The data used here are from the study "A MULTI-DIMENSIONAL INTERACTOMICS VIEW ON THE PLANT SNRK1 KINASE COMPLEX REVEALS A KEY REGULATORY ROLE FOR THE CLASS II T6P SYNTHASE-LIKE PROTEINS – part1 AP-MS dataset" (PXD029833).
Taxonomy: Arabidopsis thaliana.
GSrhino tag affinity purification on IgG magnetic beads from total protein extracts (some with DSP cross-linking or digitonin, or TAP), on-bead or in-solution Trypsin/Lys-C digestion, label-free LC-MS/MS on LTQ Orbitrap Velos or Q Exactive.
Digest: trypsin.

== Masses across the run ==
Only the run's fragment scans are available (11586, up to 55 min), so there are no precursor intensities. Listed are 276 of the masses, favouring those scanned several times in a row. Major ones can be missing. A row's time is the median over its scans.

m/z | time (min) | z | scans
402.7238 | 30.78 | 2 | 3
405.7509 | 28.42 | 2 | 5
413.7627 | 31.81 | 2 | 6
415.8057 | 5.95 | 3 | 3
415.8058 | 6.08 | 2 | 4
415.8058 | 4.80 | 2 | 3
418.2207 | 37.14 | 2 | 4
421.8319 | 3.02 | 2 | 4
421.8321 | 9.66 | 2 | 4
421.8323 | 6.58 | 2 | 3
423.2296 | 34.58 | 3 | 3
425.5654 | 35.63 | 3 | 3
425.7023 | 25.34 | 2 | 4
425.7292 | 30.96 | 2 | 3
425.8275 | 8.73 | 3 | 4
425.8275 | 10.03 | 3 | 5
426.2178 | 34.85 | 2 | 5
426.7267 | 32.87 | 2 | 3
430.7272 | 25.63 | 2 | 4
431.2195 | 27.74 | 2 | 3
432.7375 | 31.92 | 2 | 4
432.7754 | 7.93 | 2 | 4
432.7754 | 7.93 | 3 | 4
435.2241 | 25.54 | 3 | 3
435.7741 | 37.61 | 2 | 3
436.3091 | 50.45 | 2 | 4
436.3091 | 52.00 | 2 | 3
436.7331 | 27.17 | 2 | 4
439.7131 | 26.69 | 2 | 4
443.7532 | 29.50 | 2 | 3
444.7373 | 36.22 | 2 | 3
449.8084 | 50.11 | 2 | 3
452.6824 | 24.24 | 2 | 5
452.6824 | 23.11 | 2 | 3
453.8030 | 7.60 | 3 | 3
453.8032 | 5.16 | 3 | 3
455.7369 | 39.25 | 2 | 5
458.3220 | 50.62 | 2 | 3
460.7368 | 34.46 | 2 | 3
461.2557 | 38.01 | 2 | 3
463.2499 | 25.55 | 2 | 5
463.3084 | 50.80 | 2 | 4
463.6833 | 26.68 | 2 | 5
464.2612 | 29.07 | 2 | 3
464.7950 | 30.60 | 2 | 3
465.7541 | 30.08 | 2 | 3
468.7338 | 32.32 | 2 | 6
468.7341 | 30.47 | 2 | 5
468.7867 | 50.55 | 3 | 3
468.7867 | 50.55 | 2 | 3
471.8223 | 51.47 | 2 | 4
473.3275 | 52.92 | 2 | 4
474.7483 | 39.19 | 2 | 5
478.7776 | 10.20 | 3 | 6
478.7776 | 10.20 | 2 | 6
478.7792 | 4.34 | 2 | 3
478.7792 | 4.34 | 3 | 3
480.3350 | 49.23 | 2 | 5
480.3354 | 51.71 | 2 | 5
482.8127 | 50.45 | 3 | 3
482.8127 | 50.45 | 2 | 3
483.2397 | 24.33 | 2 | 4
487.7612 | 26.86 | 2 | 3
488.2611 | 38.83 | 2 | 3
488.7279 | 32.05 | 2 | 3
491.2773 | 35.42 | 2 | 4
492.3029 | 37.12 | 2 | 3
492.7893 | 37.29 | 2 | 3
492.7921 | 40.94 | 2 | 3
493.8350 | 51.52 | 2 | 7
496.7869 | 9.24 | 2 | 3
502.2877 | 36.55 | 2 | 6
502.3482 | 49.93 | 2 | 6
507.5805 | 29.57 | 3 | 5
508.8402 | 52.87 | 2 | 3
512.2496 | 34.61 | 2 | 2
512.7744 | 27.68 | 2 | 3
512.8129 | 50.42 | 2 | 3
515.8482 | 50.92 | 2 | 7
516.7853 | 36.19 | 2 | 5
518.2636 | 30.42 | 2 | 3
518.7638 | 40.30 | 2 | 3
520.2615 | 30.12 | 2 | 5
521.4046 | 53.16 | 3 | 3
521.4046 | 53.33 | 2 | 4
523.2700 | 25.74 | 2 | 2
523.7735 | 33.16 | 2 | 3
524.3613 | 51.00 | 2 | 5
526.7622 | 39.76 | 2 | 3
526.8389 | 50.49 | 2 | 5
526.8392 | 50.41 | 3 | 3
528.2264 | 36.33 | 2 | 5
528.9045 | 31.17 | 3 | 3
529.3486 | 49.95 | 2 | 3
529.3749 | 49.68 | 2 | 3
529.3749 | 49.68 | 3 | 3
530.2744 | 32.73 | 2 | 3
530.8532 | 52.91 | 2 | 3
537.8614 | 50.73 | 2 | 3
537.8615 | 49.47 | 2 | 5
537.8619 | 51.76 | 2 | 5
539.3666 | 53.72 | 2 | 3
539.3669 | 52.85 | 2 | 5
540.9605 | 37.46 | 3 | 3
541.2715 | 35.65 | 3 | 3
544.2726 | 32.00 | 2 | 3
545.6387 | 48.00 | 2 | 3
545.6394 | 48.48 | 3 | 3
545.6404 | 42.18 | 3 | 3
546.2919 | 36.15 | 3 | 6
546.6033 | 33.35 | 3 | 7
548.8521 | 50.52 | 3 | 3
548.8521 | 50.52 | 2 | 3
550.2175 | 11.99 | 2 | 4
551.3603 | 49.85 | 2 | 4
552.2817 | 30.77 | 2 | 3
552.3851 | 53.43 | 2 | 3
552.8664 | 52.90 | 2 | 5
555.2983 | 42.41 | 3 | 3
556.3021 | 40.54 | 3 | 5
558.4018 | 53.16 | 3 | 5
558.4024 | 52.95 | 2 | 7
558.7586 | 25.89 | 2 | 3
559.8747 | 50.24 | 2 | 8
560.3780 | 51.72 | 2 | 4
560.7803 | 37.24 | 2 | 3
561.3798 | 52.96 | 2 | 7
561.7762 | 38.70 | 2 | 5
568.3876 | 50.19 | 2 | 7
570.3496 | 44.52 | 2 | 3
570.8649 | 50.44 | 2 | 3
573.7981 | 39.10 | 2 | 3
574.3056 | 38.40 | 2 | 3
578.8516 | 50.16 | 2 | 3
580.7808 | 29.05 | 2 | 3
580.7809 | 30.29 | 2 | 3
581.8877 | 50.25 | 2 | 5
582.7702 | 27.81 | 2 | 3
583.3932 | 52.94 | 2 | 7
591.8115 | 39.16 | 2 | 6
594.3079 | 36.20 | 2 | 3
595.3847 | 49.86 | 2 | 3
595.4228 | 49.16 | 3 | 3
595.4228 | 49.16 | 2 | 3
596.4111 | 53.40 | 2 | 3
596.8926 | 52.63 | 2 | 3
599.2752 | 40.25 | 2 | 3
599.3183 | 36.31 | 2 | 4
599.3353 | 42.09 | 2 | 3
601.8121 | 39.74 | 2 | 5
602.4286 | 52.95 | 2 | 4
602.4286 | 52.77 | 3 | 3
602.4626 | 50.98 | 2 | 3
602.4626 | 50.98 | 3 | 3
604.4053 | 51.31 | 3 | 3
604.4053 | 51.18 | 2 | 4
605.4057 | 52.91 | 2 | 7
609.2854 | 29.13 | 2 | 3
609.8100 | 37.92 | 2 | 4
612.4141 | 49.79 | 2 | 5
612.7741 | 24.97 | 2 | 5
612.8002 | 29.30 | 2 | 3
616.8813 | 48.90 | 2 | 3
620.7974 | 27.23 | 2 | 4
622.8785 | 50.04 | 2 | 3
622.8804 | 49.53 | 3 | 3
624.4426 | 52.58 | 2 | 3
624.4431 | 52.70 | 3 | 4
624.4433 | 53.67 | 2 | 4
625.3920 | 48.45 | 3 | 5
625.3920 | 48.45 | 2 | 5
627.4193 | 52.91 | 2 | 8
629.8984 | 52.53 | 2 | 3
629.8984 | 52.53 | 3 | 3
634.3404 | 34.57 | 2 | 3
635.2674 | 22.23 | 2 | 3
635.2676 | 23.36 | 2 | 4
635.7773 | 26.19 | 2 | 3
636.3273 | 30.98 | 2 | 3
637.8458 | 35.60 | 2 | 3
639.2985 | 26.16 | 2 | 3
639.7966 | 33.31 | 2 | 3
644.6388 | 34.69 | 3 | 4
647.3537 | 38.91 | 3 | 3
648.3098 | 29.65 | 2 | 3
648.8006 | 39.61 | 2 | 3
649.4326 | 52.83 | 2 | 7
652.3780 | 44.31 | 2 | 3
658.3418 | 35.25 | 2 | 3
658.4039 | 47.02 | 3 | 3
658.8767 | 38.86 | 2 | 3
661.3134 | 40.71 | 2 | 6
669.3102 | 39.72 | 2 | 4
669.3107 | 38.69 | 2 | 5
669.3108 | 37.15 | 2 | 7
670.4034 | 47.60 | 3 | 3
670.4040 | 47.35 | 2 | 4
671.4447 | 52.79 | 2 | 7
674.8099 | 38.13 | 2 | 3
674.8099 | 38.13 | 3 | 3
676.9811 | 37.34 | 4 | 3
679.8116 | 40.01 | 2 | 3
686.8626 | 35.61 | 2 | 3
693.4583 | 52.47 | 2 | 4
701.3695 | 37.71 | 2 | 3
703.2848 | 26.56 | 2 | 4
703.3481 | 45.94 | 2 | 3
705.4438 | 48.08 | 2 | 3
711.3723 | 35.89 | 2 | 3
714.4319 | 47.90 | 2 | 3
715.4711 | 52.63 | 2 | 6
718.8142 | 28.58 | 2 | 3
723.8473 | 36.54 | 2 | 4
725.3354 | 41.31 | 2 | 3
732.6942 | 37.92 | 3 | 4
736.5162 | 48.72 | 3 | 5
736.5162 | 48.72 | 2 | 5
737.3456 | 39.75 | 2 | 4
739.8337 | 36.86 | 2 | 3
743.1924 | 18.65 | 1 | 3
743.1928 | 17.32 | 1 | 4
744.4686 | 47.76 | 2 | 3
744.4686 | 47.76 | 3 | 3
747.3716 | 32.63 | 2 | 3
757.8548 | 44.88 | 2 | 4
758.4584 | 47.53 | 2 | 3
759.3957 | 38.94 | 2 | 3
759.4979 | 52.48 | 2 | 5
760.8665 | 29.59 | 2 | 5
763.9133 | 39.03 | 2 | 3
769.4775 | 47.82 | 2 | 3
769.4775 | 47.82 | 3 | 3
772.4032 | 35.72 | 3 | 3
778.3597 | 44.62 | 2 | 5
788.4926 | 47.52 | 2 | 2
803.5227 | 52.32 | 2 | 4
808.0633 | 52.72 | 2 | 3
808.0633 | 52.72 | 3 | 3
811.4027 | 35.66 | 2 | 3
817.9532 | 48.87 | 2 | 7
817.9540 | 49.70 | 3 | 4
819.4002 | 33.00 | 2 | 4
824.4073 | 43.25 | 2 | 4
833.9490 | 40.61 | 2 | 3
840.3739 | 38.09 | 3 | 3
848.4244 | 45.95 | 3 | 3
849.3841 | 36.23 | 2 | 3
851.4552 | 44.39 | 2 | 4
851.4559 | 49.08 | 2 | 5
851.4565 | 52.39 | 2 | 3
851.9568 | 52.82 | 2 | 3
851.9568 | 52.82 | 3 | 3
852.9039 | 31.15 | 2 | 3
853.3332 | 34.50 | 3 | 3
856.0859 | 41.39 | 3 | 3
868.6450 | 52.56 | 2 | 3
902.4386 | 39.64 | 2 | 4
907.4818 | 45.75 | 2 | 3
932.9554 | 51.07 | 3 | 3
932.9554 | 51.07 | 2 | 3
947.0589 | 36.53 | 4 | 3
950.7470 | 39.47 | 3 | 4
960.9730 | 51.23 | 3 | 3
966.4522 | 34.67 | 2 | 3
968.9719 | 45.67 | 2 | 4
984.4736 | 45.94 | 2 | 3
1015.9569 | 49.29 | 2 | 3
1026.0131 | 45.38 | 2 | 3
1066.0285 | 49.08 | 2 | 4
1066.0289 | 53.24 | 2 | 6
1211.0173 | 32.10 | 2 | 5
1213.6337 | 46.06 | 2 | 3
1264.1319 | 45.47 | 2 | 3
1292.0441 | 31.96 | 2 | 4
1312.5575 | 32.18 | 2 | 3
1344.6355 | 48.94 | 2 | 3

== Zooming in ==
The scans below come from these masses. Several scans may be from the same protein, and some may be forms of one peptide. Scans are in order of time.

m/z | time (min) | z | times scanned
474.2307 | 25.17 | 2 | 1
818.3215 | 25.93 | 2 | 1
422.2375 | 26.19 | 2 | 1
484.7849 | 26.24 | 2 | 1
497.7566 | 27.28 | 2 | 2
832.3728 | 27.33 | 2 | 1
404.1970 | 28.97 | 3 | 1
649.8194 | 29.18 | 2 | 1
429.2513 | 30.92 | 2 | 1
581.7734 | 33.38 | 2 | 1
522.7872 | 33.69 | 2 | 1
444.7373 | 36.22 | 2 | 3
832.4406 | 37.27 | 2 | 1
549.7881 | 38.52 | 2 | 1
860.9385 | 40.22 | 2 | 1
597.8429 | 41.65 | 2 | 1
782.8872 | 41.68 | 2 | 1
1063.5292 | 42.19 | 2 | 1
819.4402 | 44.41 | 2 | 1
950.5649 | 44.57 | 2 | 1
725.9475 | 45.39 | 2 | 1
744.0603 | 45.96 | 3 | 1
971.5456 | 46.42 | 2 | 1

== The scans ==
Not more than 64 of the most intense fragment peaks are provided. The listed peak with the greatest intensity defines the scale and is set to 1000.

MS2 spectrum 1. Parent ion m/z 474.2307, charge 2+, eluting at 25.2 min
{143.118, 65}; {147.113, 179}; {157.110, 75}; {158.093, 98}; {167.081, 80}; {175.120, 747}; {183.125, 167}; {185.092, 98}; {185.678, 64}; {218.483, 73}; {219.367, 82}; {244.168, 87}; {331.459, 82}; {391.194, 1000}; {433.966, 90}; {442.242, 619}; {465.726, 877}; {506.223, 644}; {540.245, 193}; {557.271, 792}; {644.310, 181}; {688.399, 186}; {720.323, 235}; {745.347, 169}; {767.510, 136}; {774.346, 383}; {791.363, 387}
ID: RAVDDSER, very strong
Protein: AAA-type ATPase family protein (At1g24290, O48696)
Peak identities:
mz,ion
175.120,y1
391.194,y3
506.223,y4
720.323,y6
791.363,y7
442.242,b4
557.271,b5
644.310,b6
157.110,y1-H2O
158.093,y1-NH3
774.346,y7-NH3
540.245,b5-NH3
465.726,prec-NH3++

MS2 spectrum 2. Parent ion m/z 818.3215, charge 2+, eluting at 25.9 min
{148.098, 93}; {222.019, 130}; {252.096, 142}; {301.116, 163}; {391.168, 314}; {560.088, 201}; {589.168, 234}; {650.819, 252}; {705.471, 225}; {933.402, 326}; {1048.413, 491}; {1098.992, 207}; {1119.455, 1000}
ID: ANDSEADGENEENNK, strong
Protein: Putative WD-repeat membrane protein (T1J1.5, Q9ZPH3)
Peak identities:
mz,ion
933.402,y8
1048.413,y9
1119.455,y10
301.116,b3

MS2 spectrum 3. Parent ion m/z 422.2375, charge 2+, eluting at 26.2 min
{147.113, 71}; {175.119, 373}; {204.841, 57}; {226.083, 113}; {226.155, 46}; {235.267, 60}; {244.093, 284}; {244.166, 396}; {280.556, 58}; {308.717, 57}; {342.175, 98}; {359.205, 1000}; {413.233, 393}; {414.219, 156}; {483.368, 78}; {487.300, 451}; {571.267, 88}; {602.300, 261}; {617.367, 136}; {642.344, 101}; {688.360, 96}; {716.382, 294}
ID: ENIKPSR, moderate
Protein: Pentatricopeptide repeat-containing protein At3g15590, mitochondrial (At3g15590, Q9LRP6), if the peptide is right
Peak identities:
mz,ion
175.119,y1
359.205,y3
487.300,y4
244.093,b2
342.175,y3-NH3
226.083,b2-H2O
413.233,prec-H2O++
226.155,int. KP

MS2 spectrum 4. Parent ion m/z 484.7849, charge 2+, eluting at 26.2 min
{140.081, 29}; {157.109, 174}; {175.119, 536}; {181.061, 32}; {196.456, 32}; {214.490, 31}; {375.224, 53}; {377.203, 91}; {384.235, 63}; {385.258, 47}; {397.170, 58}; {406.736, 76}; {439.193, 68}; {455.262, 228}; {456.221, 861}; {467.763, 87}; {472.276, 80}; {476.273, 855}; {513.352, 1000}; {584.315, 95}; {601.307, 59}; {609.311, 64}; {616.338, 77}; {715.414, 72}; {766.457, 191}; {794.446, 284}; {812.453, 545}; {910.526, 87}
ID: RPSDKPLR, very strong
Protein: Elongation factor 1-alpha 1 (A1, P0DH99)
Peak identities:
mz,ion
175.119,y1
385.258,y3
513.352,y4
715.414,y6
812.453,y7
406.736,y7++
456.221,b4
584.315,b5
794.446,b7
157.109,y1-H2O
439.193,b4-NH3
766.457,a7
476.273,prec-NH3++

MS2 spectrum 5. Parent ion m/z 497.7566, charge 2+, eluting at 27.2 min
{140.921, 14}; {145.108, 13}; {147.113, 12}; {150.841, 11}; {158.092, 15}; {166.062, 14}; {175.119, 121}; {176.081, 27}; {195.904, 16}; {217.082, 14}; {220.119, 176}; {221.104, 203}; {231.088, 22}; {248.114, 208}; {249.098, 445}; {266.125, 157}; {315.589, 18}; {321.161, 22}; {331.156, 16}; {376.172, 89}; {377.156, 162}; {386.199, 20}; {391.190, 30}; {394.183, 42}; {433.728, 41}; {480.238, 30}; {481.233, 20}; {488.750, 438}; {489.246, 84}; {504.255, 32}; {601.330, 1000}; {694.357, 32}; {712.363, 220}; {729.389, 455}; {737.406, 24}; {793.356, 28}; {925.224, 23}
ID: QHQPLSER, very strong
Protein: AAA-type ATPase family protein (At1g24290, O48696)
Peak identities:
mz,ion
175.119,y1
391.190,y3
601.330,y5
729.389,y6
433.728,y7++
266.125,b2
394.183,b3
158.092,y1-NH3
712.363,y6-NH3
248.114,b2-H2O
249.098,b2-NH3
376.172,b3-H2O
377.156,b3-NH3
488.750,prec-H2O++
489.246,prec-NH3++
217.082,int. SE

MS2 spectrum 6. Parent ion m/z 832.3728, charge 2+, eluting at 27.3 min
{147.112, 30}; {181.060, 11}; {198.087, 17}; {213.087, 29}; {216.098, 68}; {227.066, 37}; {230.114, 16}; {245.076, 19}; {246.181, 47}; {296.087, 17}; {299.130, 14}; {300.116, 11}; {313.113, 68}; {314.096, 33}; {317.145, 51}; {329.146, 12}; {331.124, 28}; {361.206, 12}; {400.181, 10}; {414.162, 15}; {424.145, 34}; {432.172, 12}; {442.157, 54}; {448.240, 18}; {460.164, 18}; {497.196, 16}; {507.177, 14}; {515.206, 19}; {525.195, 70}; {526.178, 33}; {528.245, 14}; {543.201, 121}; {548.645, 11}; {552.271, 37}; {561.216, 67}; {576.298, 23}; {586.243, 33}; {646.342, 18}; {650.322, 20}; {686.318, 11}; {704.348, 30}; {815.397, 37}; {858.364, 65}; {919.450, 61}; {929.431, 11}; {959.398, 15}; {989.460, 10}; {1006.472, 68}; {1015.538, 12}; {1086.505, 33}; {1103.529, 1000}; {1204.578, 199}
ID: EDSQTPSSQQQSDVK, very strong
Protein: WD-40 repeat-containing protein MSI4 (MSI4, O22607)
Peak identities:
mz,ion
147.112,y1
246.181,y2
361.206,y3
448.240,y4
576.298,y5
704.348,y6
919.450,y8
1006.472,y9
1103.529,y10
552.271,y10++
1204.578,y11
245.076,b2
460.164,b4
561.216,b5
815.397,y7-NH3
989.460,y9-NH3
1086.505,y10-NH3
227.066,b2-H2O
314.096,b3-H2O
442.157,b4-H2O
543.201,b5-H2O
432.172,a4
198.087,int. SQ-H2O
216.098,int. SQ
230.114,int. QT
313.113,int. DSQ-H2O
317.145,int. SQT
331.124,int. DSQ
400.181,int. PSSQ

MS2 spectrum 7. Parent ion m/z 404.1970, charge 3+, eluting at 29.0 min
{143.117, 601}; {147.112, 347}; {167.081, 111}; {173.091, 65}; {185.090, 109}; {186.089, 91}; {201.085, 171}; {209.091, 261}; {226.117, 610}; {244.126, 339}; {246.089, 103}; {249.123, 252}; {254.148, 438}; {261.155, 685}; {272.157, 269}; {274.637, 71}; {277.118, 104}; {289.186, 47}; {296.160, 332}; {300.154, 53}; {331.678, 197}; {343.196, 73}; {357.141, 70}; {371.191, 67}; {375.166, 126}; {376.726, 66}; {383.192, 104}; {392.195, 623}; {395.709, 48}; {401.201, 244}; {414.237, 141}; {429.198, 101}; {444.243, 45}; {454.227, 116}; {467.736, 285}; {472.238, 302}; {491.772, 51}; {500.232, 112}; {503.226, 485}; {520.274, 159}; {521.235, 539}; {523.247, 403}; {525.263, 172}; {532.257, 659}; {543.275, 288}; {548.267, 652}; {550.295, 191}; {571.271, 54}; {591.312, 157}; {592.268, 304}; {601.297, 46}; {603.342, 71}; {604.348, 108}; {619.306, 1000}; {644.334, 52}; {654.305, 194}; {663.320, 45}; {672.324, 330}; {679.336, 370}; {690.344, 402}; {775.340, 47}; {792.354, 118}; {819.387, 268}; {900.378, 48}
ID: FEK[+14.0157]EAAEMNK, strong
Protein: Elongation factor 1-alpha 1 (A1, P0DH99)
Peak identities:
mz,ion
147.112,y1
261.155,y2
392.195,y3
521.235,y4
592.268,y5
792.354,y7
467.736,y8++
532.257,y9++
277.118,b2
548.267,b4
274.637,b4++
619.306,b5
690.344,b6
819.387,b7
244.126,y2-NH3
375.166,y3-NH3
503.226,y4-H2O
523.247,y9-H2O++
601.297,b5-H2O
249.123,a2
520.274,a4
591.312,a5
173.091,int. EA-CO
201.085,int. EA
246.089,int. MN
254.148,int. EK[+14.0157]-H2O
272.157,int. EK[+14.0157]
343.196,int. K[+14.0157]EA
383.192,int. EK[+14.0157]E-H2O
401.201,int. EK[+14.0157]E
472.238,int. EK[+14.0157]EA

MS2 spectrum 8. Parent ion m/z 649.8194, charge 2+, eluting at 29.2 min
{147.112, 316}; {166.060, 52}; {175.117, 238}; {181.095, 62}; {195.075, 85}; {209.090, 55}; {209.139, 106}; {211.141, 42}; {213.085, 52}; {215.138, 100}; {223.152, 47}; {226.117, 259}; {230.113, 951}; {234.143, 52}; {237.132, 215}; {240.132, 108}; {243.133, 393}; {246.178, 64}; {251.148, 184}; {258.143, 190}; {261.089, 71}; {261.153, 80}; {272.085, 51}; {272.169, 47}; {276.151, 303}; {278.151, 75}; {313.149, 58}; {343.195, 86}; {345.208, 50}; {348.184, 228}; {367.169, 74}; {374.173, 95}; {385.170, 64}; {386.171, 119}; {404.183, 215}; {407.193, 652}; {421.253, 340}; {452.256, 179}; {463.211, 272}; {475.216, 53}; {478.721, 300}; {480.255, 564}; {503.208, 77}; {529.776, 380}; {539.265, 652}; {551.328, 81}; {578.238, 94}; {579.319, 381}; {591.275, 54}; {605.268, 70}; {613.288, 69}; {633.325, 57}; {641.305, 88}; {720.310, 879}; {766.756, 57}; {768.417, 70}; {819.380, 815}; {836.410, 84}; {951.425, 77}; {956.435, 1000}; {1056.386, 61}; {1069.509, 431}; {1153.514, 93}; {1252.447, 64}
ID: TQIHVAADDSNK, very strong
Protein: AAA-type ATPase family protein (At1g24290, O48696)
Peak identities:
mz,ion
147.112,y1
261.153,y2
348.184,y3
463.211,y4
578.238,y5
720.310,y7
819.380,y8
956.435,y9
478.721,y9++
1069.509,y10
230.113,b2
343.195,b3
480.255,b4
579.319,b5
836.410,b8
213.085,b2-NH3
633.325,b6-NH3
452.256,a4
551.328,a5
641.305,prec-NH3++
209.139,int. HV-CO
223.152,int. IH-CO
237.132,int. HV
251.148,int. IH
421.253,int. IHVA

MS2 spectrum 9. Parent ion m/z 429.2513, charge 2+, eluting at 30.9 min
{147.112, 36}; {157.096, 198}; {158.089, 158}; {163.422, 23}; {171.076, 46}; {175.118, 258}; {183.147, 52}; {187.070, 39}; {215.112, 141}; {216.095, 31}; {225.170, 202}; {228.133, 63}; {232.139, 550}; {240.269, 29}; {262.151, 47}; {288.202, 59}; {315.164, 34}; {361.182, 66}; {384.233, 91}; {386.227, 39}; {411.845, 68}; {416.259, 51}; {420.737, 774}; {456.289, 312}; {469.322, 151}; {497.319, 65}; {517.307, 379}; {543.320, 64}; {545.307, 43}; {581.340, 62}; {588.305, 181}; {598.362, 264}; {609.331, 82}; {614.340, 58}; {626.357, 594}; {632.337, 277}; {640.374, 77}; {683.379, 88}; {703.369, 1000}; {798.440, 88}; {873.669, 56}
ID: RLNLEGR, very strong
Protein: AAA-type ATPase family protein (At1g24290, O48696)
Peak identities:
mz,ion
175.118,y1
232.139,y2
361.182,y3
588.305,y5
384.233,b3
497.319,b4
626.357,b5
683.379,b6
158.089,y1-NH3
215.112,y2-NH3
609.331,b5-NH3
469.322,a4
598.362,a5
420.737,prec-NH3++
187.070,int. EG
228.133,int. LN

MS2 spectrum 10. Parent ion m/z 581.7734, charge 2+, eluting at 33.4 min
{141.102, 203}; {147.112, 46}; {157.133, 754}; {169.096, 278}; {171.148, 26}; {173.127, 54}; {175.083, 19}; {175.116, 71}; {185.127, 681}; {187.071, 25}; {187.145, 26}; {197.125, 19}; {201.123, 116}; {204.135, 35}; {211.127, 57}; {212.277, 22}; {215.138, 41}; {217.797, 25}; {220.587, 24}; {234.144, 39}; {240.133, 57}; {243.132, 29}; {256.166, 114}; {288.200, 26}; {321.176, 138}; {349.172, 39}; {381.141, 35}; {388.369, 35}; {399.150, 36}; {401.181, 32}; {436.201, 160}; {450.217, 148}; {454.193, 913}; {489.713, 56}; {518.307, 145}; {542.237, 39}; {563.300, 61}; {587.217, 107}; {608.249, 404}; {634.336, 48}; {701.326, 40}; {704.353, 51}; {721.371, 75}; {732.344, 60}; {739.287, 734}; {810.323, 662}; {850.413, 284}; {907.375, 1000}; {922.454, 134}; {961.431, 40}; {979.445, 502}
ID: ALAPAMGDDSSK, very strong
Protein: AAA-type ATPase family protein (At1g24290, O48696)
Peak identities:
mz,ion
147.112,y1
234.144,y2
321.176,y3
436.201,y4
608.249,y6
739.287,y7
810.323,y8
907.375,y9
454.193,y9++
489.713,y10++
185.127,b2
256.166,b3
157.133,a2
141.102,int. AP-CO
169.096,int. AP
240.133,int. APA

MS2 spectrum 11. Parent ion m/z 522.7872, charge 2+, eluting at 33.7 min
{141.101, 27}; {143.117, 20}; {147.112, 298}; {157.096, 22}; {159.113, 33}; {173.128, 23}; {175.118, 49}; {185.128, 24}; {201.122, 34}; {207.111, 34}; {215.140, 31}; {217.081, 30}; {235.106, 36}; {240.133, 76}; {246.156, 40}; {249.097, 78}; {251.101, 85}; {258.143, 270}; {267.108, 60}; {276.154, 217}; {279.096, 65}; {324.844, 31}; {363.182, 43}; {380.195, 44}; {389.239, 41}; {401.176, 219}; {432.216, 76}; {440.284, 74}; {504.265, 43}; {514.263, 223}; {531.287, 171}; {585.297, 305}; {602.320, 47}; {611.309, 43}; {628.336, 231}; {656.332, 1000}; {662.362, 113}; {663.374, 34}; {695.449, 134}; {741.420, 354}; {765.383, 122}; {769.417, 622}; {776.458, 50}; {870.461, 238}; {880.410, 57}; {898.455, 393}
ID: REDLAALEK, very strong
Protein: Tubulin alpha-2 chain (TUBA2, B9DGT7) (or a close relative)
Peak identities:
mz,ion
147.112,y1
276.154,y2
389.239,y3
401.176,b3
514.263,b4
585.297,b5
656.332,b6
769.417,b7
898.455,b8
258.143,y2-H2O
870.461,y8-H2O
628.336,a6
741.420,a7
185.128,int. LA

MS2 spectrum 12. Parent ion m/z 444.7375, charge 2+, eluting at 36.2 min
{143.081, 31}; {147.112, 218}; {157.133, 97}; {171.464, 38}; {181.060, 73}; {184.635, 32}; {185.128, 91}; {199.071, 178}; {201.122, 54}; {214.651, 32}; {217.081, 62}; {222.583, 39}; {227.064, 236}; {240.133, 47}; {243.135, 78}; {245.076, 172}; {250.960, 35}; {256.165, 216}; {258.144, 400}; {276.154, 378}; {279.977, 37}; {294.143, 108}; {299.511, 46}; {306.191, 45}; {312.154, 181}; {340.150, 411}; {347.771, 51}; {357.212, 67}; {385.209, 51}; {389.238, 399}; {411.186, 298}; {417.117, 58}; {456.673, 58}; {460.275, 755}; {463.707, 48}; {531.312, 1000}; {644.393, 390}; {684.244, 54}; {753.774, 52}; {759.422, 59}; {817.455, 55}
Relative to scan 11, this peptide measures about 156.10 Da lighter. Recurring here: scan 11's y1, y2 and y3. Shifted by that mass: that scan's b3 to 245.076 (b2 here).
ID: EDLAALEK, very strong
Protein: Tubulin alpha-2 chain (TUBA2, B9DGT7) (or a close relative)
Peak identities:
mz,ion
147.112,y1
276.154,y2
389.238,y3
460.275,y4
531.312,y5
644.393,y6
759.422,y7
245.076,b2
258.144,y2-H2O
227.064,b2-H2O
340.150,b3-H2O
411.186,b4-H2O
217.081,a2
143.081,int. AA
157.133,int. LA-CO
185.128,int. LA
243.135,int. LE
256.165,int. LAA
385.209,int. AALE

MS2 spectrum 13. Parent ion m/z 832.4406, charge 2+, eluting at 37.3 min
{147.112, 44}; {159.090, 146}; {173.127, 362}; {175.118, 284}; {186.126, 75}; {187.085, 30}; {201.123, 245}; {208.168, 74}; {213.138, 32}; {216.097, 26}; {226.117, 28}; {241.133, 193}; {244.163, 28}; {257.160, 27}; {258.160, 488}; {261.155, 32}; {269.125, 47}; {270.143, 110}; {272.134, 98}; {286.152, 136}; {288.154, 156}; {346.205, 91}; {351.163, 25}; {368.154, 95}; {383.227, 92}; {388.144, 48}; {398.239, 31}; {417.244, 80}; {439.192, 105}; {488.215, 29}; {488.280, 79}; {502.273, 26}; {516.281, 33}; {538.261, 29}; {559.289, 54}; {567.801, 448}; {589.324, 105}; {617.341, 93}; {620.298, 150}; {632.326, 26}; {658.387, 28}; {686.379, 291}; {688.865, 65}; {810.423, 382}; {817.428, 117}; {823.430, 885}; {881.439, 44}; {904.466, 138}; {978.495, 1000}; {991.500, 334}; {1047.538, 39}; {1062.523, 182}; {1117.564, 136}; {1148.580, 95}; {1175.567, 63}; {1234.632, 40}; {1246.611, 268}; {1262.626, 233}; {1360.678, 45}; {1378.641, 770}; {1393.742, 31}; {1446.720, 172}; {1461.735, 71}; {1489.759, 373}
ID: SLSIERPTYTNLNR, very strong
Protein: Tubulin alpha-2 chain (TUBA2, B9DGT7)
Peak identities:
mz,ion
175.118,y1
516.281,y4
617.341,y5
881.439,y7
978.495,y8
567.801,y9++
632.326,y10++
688.865,y11++
201.123,b2
288.154,b3
686.379,b6
1047.538,b9
1148.580,b10
1262.626,b11
1489.759,b13
272.134,y2-NH3
1117.564,y9-NH3
559.289,y9-NH3++
1246.611,y10-NH3
1446.720,y12-NH3
270.143,b3-H2O
383.227,b4-H2O
173.127,a2
658.387,a6
1234.632,a11
823.430,prec-H2O++
216.097,int. TN
286.152,int. ER

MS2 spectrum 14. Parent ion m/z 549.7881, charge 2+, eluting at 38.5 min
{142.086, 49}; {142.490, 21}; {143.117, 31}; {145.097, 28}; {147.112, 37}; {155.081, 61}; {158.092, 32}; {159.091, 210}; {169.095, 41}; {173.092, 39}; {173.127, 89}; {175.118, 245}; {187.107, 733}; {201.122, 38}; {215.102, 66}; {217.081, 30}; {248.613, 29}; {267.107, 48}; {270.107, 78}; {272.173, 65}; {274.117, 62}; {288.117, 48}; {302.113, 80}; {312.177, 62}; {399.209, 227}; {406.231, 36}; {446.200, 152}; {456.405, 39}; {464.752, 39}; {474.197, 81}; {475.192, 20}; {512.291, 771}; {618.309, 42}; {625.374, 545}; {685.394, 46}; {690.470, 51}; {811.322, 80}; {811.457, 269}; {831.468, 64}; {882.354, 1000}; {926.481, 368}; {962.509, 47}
ID: ATDWILSHR, very strong
Protein: AAA-type ATPase family protein (At1g24290, O48696)
Peak identities:
mz,ion
175.118,y1
312.177,y2
399.209,y3
512.291,y4
625.374,y5
811.457,y6
406.231,y6++
926.481,y7
173.092,b2
288.117,b3
474.197,b4
158.092,y1-NH3
155.081,b2-H2O
270.107,b3-H2O
145.097,a2
446.200,a4
173.127,int. LS-CO
201.122,int. LS
217.081,int. TD
274.117,int. DW-CO
302.113,int. DW
159.091,W immonium

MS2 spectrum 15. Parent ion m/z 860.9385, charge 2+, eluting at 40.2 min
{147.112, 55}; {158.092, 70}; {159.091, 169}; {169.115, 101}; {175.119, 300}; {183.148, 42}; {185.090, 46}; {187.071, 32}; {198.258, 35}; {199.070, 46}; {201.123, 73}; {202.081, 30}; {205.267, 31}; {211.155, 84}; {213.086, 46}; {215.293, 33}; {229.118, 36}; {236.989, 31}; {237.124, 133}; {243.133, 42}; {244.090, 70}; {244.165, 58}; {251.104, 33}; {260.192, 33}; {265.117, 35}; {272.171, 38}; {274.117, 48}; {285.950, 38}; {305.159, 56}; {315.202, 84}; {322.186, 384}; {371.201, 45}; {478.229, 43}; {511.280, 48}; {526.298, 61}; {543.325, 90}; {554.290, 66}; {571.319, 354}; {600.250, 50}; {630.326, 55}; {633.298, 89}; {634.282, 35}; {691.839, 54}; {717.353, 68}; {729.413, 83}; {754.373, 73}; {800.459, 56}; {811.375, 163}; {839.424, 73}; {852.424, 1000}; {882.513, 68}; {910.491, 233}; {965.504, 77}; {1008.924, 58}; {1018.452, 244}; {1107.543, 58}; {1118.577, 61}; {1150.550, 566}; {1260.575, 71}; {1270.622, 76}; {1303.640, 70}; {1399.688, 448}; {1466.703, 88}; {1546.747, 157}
ID: RVVSEPIEMTQEFR, strong
Protein: NADH dehydrogenase [ubiquinone] iron-sulfur protein 3 (NAD9, Q95748)
Peak identities:
mz,ion
175.119,y1
322.186,y2
811.375,y6
1150.550,y9
571.319,b5
910.491,b8
1270.622,b11
1399.688,b12
1546.747,b13
158.092,y1-NH3
305.159,y2-NH3
554.290,b5-NH3
691.839,b12-NH3++
543.325,a5
852.424,prec-NH3++
243.133,int. IE

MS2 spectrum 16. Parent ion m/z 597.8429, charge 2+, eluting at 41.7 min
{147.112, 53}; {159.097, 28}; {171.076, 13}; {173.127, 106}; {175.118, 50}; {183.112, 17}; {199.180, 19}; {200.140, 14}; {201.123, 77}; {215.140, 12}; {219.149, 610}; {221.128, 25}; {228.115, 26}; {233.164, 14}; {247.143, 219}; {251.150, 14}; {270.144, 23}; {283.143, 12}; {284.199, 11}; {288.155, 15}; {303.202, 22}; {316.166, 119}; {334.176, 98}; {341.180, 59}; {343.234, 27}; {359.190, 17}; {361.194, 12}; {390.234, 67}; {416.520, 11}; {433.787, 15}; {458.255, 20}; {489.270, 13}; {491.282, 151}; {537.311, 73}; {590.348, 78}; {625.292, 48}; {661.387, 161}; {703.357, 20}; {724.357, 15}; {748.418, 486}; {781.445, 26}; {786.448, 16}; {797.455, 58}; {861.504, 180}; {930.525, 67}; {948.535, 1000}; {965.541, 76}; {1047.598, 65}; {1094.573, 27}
ID: FVSLSAVTSGVK, very strong
Protein: AAA-type ATPase family protein (At1g24290, O48696)
Peak identities:
mz,ion
147.112,y1
303.202,y3
390.234,y4
491.282,y5
590.348,y6
661.387,y7
748.418,y8
861.504,y9
948.535,y10
1047.598,y11
247.143,b2
334.176,b3
930.525,y10-H2O
316.166,b3-H2O
219.149,a2
173.127,int. SL-CO
183.112,int. SL-H2O
201.123,int. SL
270.144,int. SLS-H2O
288.155,int. SLS
359.190,int. SLSA

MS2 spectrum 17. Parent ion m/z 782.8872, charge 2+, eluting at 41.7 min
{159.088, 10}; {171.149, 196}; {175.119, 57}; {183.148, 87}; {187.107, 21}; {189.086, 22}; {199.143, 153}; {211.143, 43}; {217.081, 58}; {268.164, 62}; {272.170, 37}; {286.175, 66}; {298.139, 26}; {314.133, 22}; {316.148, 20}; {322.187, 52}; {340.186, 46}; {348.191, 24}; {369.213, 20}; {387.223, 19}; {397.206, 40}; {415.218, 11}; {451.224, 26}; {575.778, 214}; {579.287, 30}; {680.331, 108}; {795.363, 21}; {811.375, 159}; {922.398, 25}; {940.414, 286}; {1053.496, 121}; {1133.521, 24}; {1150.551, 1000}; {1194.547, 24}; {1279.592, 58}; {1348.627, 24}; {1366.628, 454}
Against scan 15, this peptide measures about 156.10 Da lighter. The peaks in common include that scan's y1, y2, y6 and y9. Shifted by that mass: scan 15's b5 to 415.218 (b4 here).
ID: VVSEPIEMTQEFR, very strong
Protein: NADH dehydrogenase [ubiquinone] iron-sulfur protein 3 (NAD9, Q95748)
Peak identities:
mz,ion
175.119,y1
322.187,y2
451.224,y3
579.287,y4
680.331,y5
811.375,y6
940.414,y7
1053.496,y8
1150.551,y9
575.778,y9++
1279.592,y10
1366.628,y11
199.143,b2
286.175,b3
415.218,b4
922.398,y7-H2O
1133.521,y9-NH3
1348.627,y11-H2O
268.164,b3-H2O
397.206,b4-H2O
171.149,a2
387.223,a4
183.148,int. PI-CO
187.107,int. VS
189.086,int. SE-CO
211.143,int. PI
217.081,int. SE
298.139,int. VSE-H2O
314.133,int. SEP
316.148,int. VSE
340.186,int. EPI

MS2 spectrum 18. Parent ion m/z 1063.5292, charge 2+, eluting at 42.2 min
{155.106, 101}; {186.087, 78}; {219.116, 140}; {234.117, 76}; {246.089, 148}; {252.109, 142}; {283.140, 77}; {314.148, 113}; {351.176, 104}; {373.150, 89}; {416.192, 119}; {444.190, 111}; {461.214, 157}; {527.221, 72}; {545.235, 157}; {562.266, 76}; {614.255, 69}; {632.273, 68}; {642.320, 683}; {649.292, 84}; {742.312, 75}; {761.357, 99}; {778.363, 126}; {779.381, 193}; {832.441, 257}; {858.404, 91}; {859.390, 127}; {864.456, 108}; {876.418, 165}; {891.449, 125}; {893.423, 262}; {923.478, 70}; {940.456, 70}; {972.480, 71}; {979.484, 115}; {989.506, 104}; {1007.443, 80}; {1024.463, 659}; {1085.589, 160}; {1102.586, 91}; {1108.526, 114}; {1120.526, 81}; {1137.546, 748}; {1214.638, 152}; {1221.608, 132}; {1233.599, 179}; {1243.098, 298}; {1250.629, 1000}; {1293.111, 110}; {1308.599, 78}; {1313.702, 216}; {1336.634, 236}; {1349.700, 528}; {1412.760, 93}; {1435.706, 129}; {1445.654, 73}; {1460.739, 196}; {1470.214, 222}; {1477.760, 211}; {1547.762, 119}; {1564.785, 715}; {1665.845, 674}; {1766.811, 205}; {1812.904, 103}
ID: GAANFTSQVIIMNHPGQIGNG, very strong
Protein: Elongation factor 1-alpha 1 (A1, P0DH99)
Peak identities:
mz,ion
642.320,y7
779.381,y8
893.423,y9
1024.463,y10
1137.546,y11
1250.629,y12
1349.700,y13
1477.760,y14
1564.785,y15
1665.845,y16
1812.904,y17
314.148,b4
461.214,b5
562.266,b6
649.292,b7
876.418,b9
989.506,b10
1102.586,b11
1007.443,y10-NH3
1120.526,y11-NH3
1233.599,y12-NH3
1460.739,y14-NH3
1547.762,y15-NH3
444.190,b5-NH3
545.235,b6-NH3
632.273,b7-NH3
858.404,b9-H2O
859.390,b9-NH3
972.480,b10-NH3
186.087,int. AN
246.089,int. MN
252.109,int. NH
283.140,int. PGQ

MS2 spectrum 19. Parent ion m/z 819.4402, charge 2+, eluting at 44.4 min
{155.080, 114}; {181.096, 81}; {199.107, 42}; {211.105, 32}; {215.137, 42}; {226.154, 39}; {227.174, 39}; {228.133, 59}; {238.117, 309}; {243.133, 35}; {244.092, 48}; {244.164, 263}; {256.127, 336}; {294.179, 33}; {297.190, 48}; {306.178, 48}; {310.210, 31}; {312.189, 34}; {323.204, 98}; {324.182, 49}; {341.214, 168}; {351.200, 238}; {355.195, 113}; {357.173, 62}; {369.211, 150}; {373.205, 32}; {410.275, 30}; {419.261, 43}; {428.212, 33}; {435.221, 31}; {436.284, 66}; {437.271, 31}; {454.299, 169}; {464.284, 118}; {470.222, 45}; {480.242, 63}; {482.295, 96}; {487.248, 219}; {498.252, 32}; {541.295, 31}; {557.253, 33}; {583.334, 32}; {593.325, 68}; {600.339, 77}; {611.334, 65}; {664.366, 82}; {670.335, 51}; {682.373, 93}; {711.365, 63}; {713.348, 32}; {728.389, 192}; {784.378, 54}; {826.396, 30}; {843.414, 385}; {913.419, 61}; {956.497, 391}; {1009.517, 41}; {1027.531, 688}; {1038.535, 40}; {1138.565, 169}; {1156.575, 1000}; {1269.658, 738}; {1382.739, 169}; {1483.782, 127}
ID: GPTLLEALDQINEPK, very strong
Protein: Elongation factor 1-alpha 1 (A1, P0DH99)
Peak identities:
mz,ion
244.164,y2
373.205,y3
487.248,y4
728.389,y6
843.414,y7
956.497,y8
1027.531,y9
1156.575,y10
1269.658,y11
1382.739,y12
1483.782,y13
155.080,b2
256.127,b3
369.211,b4
482.295,b5
611.334,b6
682.373,b7
1038.535,b10
226.154,y2-H2O
355.195,y3-H2O
470.222,y4-NH3
711.365,y6-NH3
826.396,y7-NH3
1009.517,y9-H2O
1138.565,y10-H2O
238.117,b3-H2O
351.200,b4-H2O
464.284,b5-H2O
593.325,b6-H2O
664.366,b7-H2O
228.133,a3
341.214,a4
454.299,a5
181.096,int. PT-H2O
199.107,int. PT
215.137,int. TL
227.174,int. LL
243.133,int. LE
244.092,int. DQ
294.179,int. PTL-H2O
312.189,int. PTL
357.173,int. LDQ
428.212,int. ALDQ

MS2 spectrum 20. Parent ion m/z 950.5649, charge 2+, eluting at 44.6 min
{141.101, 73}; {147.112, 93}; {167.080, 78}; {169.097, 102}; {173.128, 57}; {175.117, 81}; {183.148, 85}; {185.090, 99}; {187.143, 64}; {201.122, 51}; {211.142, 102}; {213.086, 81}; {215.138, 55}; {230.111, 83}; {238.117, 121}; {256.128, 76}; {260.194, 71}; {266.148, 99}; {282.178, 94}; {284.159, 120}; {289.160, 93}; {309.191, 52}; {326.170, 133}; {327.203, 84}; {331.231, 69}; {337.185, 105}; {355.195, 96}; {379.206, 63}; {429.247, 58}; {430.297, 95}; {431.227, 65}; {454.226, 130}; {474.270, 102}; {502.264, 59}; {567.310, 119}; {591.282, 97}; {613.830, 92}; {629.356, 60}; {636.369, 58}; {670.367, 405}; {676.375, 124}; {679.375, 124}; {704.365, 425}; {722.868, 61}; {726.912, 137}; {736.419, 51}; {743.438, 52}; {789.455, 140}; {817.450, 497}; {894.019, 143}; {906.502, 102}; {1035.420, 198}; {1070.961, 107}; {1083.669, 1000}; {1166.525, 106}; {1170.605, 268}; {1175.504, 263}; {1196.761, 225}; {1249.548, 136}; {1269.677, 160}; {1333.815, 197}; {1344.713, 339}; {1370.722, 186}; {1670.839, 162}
ID: IPDIQHLPATVATIVALK, very strong
Protein: Signal recognition particle subunit SRP72 (At1g67680, Q9FXD4)
Peak identities:
mz,ion
147.112,y1
260.194,y2
331.231,y3
430.297,y4
1083.669,y11
1196.761,y12
1333.815,y13
894.019,y17++
211.142,b2
326.170,b3
567.310,b5
704.365,b6
817.450,b7
679.375,b13++
670.367,b13-H2O++
726.912,b14-H2O++
183.148,a2
676.375,a6
789.455,a7
141.101,int. PA-CO
169.097,int. PA
173.128,int. TV-CO
185.090,int. PD-CO
187.143,int. TI-CO
201.122,int. TV
213.086,int. PD
215.138,int. TI
282.178,int. LPA
379.206,int. IQH
454.226,int. PDIQ
591.282,int. PDIQH

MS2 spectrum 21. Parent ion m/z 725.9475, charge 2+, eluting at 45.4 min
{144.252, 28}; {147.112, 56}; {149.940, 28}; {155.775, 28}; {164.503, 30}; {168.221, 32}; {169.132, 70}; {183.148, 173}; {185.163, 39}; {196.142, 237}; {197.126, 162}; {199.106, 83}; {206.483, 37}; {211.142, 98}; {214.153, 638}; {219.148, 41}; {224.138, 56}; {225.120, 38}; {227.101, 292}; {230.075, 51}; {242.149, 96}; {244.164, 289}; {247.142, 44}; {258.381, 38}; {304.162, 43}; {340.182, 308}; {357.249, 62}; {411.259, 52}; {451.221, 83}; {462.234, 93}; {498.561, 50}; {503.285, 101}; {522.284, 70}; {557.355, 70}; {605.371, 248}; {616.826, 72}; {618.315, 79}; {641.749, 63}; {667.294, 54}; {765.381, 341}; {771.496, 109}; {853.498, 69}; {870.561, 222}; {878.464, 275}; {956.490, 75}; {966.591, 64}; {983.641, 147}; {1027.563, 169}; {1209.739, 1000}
ID: QIPELVTLSLLPK, very strong
Protein: Putative WD-repeat membrane protein (T1J1.5, Q9ZPH3)
Peak identities:
mz,ion
147.112,y1
244.164,y2
357.249,y3
557.355,y5
771.496,y7
870.561,y8
983.641,y9
1209.739,y11
605.371,y11++
242.149,b2
224.138,b2-H2O
225.120,b2-NH3
451.221,b4-NH3
214.153,a2
183.148,int. IP-CO
199.106,int. PE-CO
211.142,int. IP
227.101,int. PE
340.182,int. IPE
411.259,int. SLLP
Likely co-fragmented peptide: QMHIVYLANDILFDSLQR, charge 3, m/z 726.04; its peaks: y5 618.315, y6 765.381, y7 878.464, b8 956.490

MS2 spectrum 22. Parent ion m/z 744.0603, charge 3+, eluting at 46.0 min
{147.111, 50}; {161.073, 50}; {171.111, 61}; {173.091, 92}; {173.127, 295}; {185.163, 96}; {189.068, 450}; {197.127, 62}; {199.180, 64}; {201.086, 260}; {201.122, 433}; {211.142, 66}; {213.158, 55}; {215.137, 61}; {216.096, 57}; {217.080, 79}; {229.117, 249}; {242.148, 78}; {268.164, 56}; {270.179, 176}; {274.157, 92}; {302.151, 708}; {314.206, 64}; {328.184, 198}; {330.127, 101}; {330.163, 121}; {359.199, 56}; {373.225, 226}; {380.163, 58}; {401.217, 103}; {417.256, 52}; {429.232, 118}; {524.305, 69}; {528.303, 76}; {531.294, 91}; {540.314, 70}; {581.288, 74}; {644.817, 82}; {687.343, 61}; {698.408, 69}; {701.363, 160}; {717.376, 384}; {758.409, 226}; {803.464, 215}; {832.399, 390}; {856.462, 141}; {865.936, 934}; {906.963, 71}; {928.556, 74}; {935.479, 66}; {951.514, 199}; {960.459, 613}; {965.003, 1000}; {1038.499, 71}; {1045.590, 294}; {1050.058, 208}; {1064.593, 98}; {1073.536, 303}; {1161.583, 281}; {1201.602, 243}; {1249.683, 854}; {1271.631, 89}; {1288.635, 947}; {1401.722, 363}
ID: MGIVVSELLSQLQDWNNRK, very strong
Protein: E3 ubiquitin-protein ligase UPL6 (UPL6, Q8RWB8)
Peak identities:
mz,ion
147.111,y1
417.256,y3
531.294,y4
717.376,y5
359.199,y5++
832.399,y6
960.459,y7
1073.536,y8
1201.602,y9
1288.635,y10
644.817,y10++
1401.722,y11
701.363,y11++
865.936,y14++
965.003,y16++
1050.058,y18++
189.068,b2
302.151,b3
401.217,b4
906.963,y15-NH3++
161.073,a2
274.157,a3
373.225,a4
171.111,int. GI
173.127,int. LS-CO
185.163,int. IV-CO
201.122,int. LS
213.158,int. IV
216.096,int. SQ
217.080,int. SE
242.148,int. QL
270.179,int. GIV
314.206,int. LLS
330.163,int. SEL
429.232,int. VSEL

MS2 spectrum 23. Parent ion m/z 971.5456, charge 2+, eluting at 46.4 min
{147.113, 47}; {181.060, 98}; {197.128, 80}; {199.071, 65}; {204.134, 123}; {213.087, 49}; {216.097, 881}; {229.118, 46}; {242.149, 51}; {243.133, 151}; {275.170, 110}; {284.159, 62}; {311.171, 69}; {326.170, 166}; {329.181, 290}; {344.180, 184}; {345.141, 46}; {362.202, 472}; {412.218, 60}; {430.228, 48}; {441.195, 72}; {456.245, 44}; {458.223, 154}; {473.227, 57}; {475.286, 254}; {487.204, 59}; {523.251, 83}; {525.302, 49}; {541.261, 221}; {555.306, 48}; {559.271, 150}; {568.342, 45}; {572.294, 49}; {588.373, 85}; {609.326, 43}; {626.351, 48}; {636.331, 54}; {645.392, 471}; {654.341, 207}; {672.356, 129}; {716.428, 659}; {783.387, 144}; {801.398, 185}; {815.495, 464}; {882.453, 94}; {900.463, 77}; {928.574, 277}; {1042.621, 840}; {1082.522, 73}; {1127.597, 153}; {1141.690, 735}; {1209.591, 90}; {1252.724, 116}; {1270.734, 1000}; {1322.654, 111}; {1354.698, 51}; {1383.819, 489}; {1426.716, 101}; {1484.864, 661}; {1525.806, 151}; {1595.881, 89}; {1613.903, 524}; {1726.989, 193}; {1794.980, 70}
ID: SQIETLEVNLVAGLISAGK, very strong
Protein: Signal recognition particle subunit SRP72 (At1g67680, Q9FXD4)
Peak identities:
mz,ion
147.113,y1
204.134,y2
275.170,y3
362.202,y4
475.286,y5
588.373,y6
645.392,y7
716.428,y8
815.495,y9
928.574,y10
1042.621,y11
1141.690,y12
1270.734,y13
1383.819,y14
1484.864,y15
1613.903,y16
1726.989,y17
216.097,b2
329.181,b3
458.223,b4
559.271,b5
672.356,b6
801.398,b7
900.463,b8
1127.597,b10
1252.724,y13-H2O
199.071,b2-NH3
311.171,b3-H2O
441.195,b4-NH3
541.261,b5-H2O
654.341,b6-H2O
783.387,b7-H2O
882.453,b8-H2O
430.228,a4
229.118,int. EV
242.149,int. QI
243.133,int. IE
326.170,int. IET-H2O
344.180,int. IET
456.245,int. LEVN

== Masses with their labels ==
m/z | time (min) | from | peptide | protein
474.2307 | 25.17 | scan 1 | RAVDDSER | AAA-type ATPase family protein (O48696)
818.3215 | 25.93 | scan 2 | ANDSEADGENEENNK | T1J1.5
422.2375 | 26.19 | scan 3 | ENIKPSR (uncertain) | At3g15590, if the peptide is right
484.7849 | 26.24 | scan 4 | RPSDKPLR | A1
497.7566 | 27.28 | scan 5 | QHQPLSER | AAA-type ATPase family protein (O48696)
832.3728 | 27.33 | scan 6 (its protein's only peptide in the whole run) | EDSQTPSSQQQSDVK | MSI4 (rests on one peptide)
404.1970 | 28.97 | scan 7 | FEK[+14.0157]EAAEMNK | A1
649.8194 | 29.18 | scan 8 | TQIHVAADDSNK | AAA-type ATPase family protein (O48696)
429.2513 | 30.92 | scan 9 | RLNLEGR | AAA-type ATPase family protein (O48696)
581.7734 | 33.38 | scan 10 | ALAPAMGDDSSK | AAA-type ATPase family protein (O48696)
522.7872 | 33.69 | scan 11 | REDLAALEK | TUBA2 (or a close relative)
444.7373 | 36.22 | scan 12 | EDLAALEK | TUBA2 (or a close relative)
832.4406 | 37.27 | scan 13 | SLSIERPTYTNLNR | TUBA2
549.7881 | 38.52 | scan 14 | ATDWILSHR | AAA-type ATPase family protein (O48696)
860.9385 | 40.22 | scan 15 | RVVSEPIEMTQEFR | NAD9
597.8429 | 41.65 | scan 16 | FVSLSAVTSGVK | AAA-type ATPase family protein (O48696)
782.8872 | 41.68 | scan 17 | VVSEPIEMTQEFR | NAD9
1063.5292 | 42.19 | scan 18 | GAANFTSQVIIMNHPGQIGNG | A1
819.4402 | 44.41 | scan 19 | GPTLLEALDQINEPK | A1
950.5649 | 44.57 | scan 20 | IPDIQHLPATVATIVALK | Signal recognition particle subunit SRP72 (Q9FXD4)
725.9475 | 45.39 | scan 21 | QIPELVTLSLLPK | T1J1.5
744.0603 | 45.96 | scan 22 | MGIVVSELLSQLQDWNNRK | UPL6
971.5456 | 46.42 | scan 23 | SQIETLEVNLVAGLISAGK | Signal recognition particle subunit SRP72 (Q9FXD4)

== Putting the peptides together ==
- Scans 1, 5, 8, 9, 10, 14 and 16: 7 peptides of AAA-type ATPase family protein (At1g24290, O48696). These scans cover residues 29-37, 60-71, 77-88, 99-106, 169-180, 191-197 and 268-275 of its 525 residues.
- Scans 2 and 21: 2 peptides of Putative WD-repeat membrane protein (T1J1.5, Q9ZPH3). These scans cover residues 710-722 and 768-782 of its 931 residues.
- Scans 4, 7, 18 and 19: 4 peptides of Elongation factor 1-alpha 1 (A1, P0DH99). These scans cover residues 42-51, 213-235 and 324-344 of its 449 residues.
- Scans 11, 12 and 13: 3 peptides of Tubulin alpha-2 chain (TUBA2, B9DGT7). These scans cover residues 216-229 and 422-430 of its 450 residues. 2 of the peptides could also come from a close relative.
- Scans 15 and 17: 2 peptides of NADH dehydrogenase [ubiquinone] iron-sulfur protein 3 (NAD9, Q95748). These scans cover residues 163-176 of its 190 residues.
- Scans 20 and 23: 2 peptides of Signal recognition particle subunit SRP72 (At1g67680, Q9FXD4). These scans cover residues 154-172 and 424-441 of its 664 residues.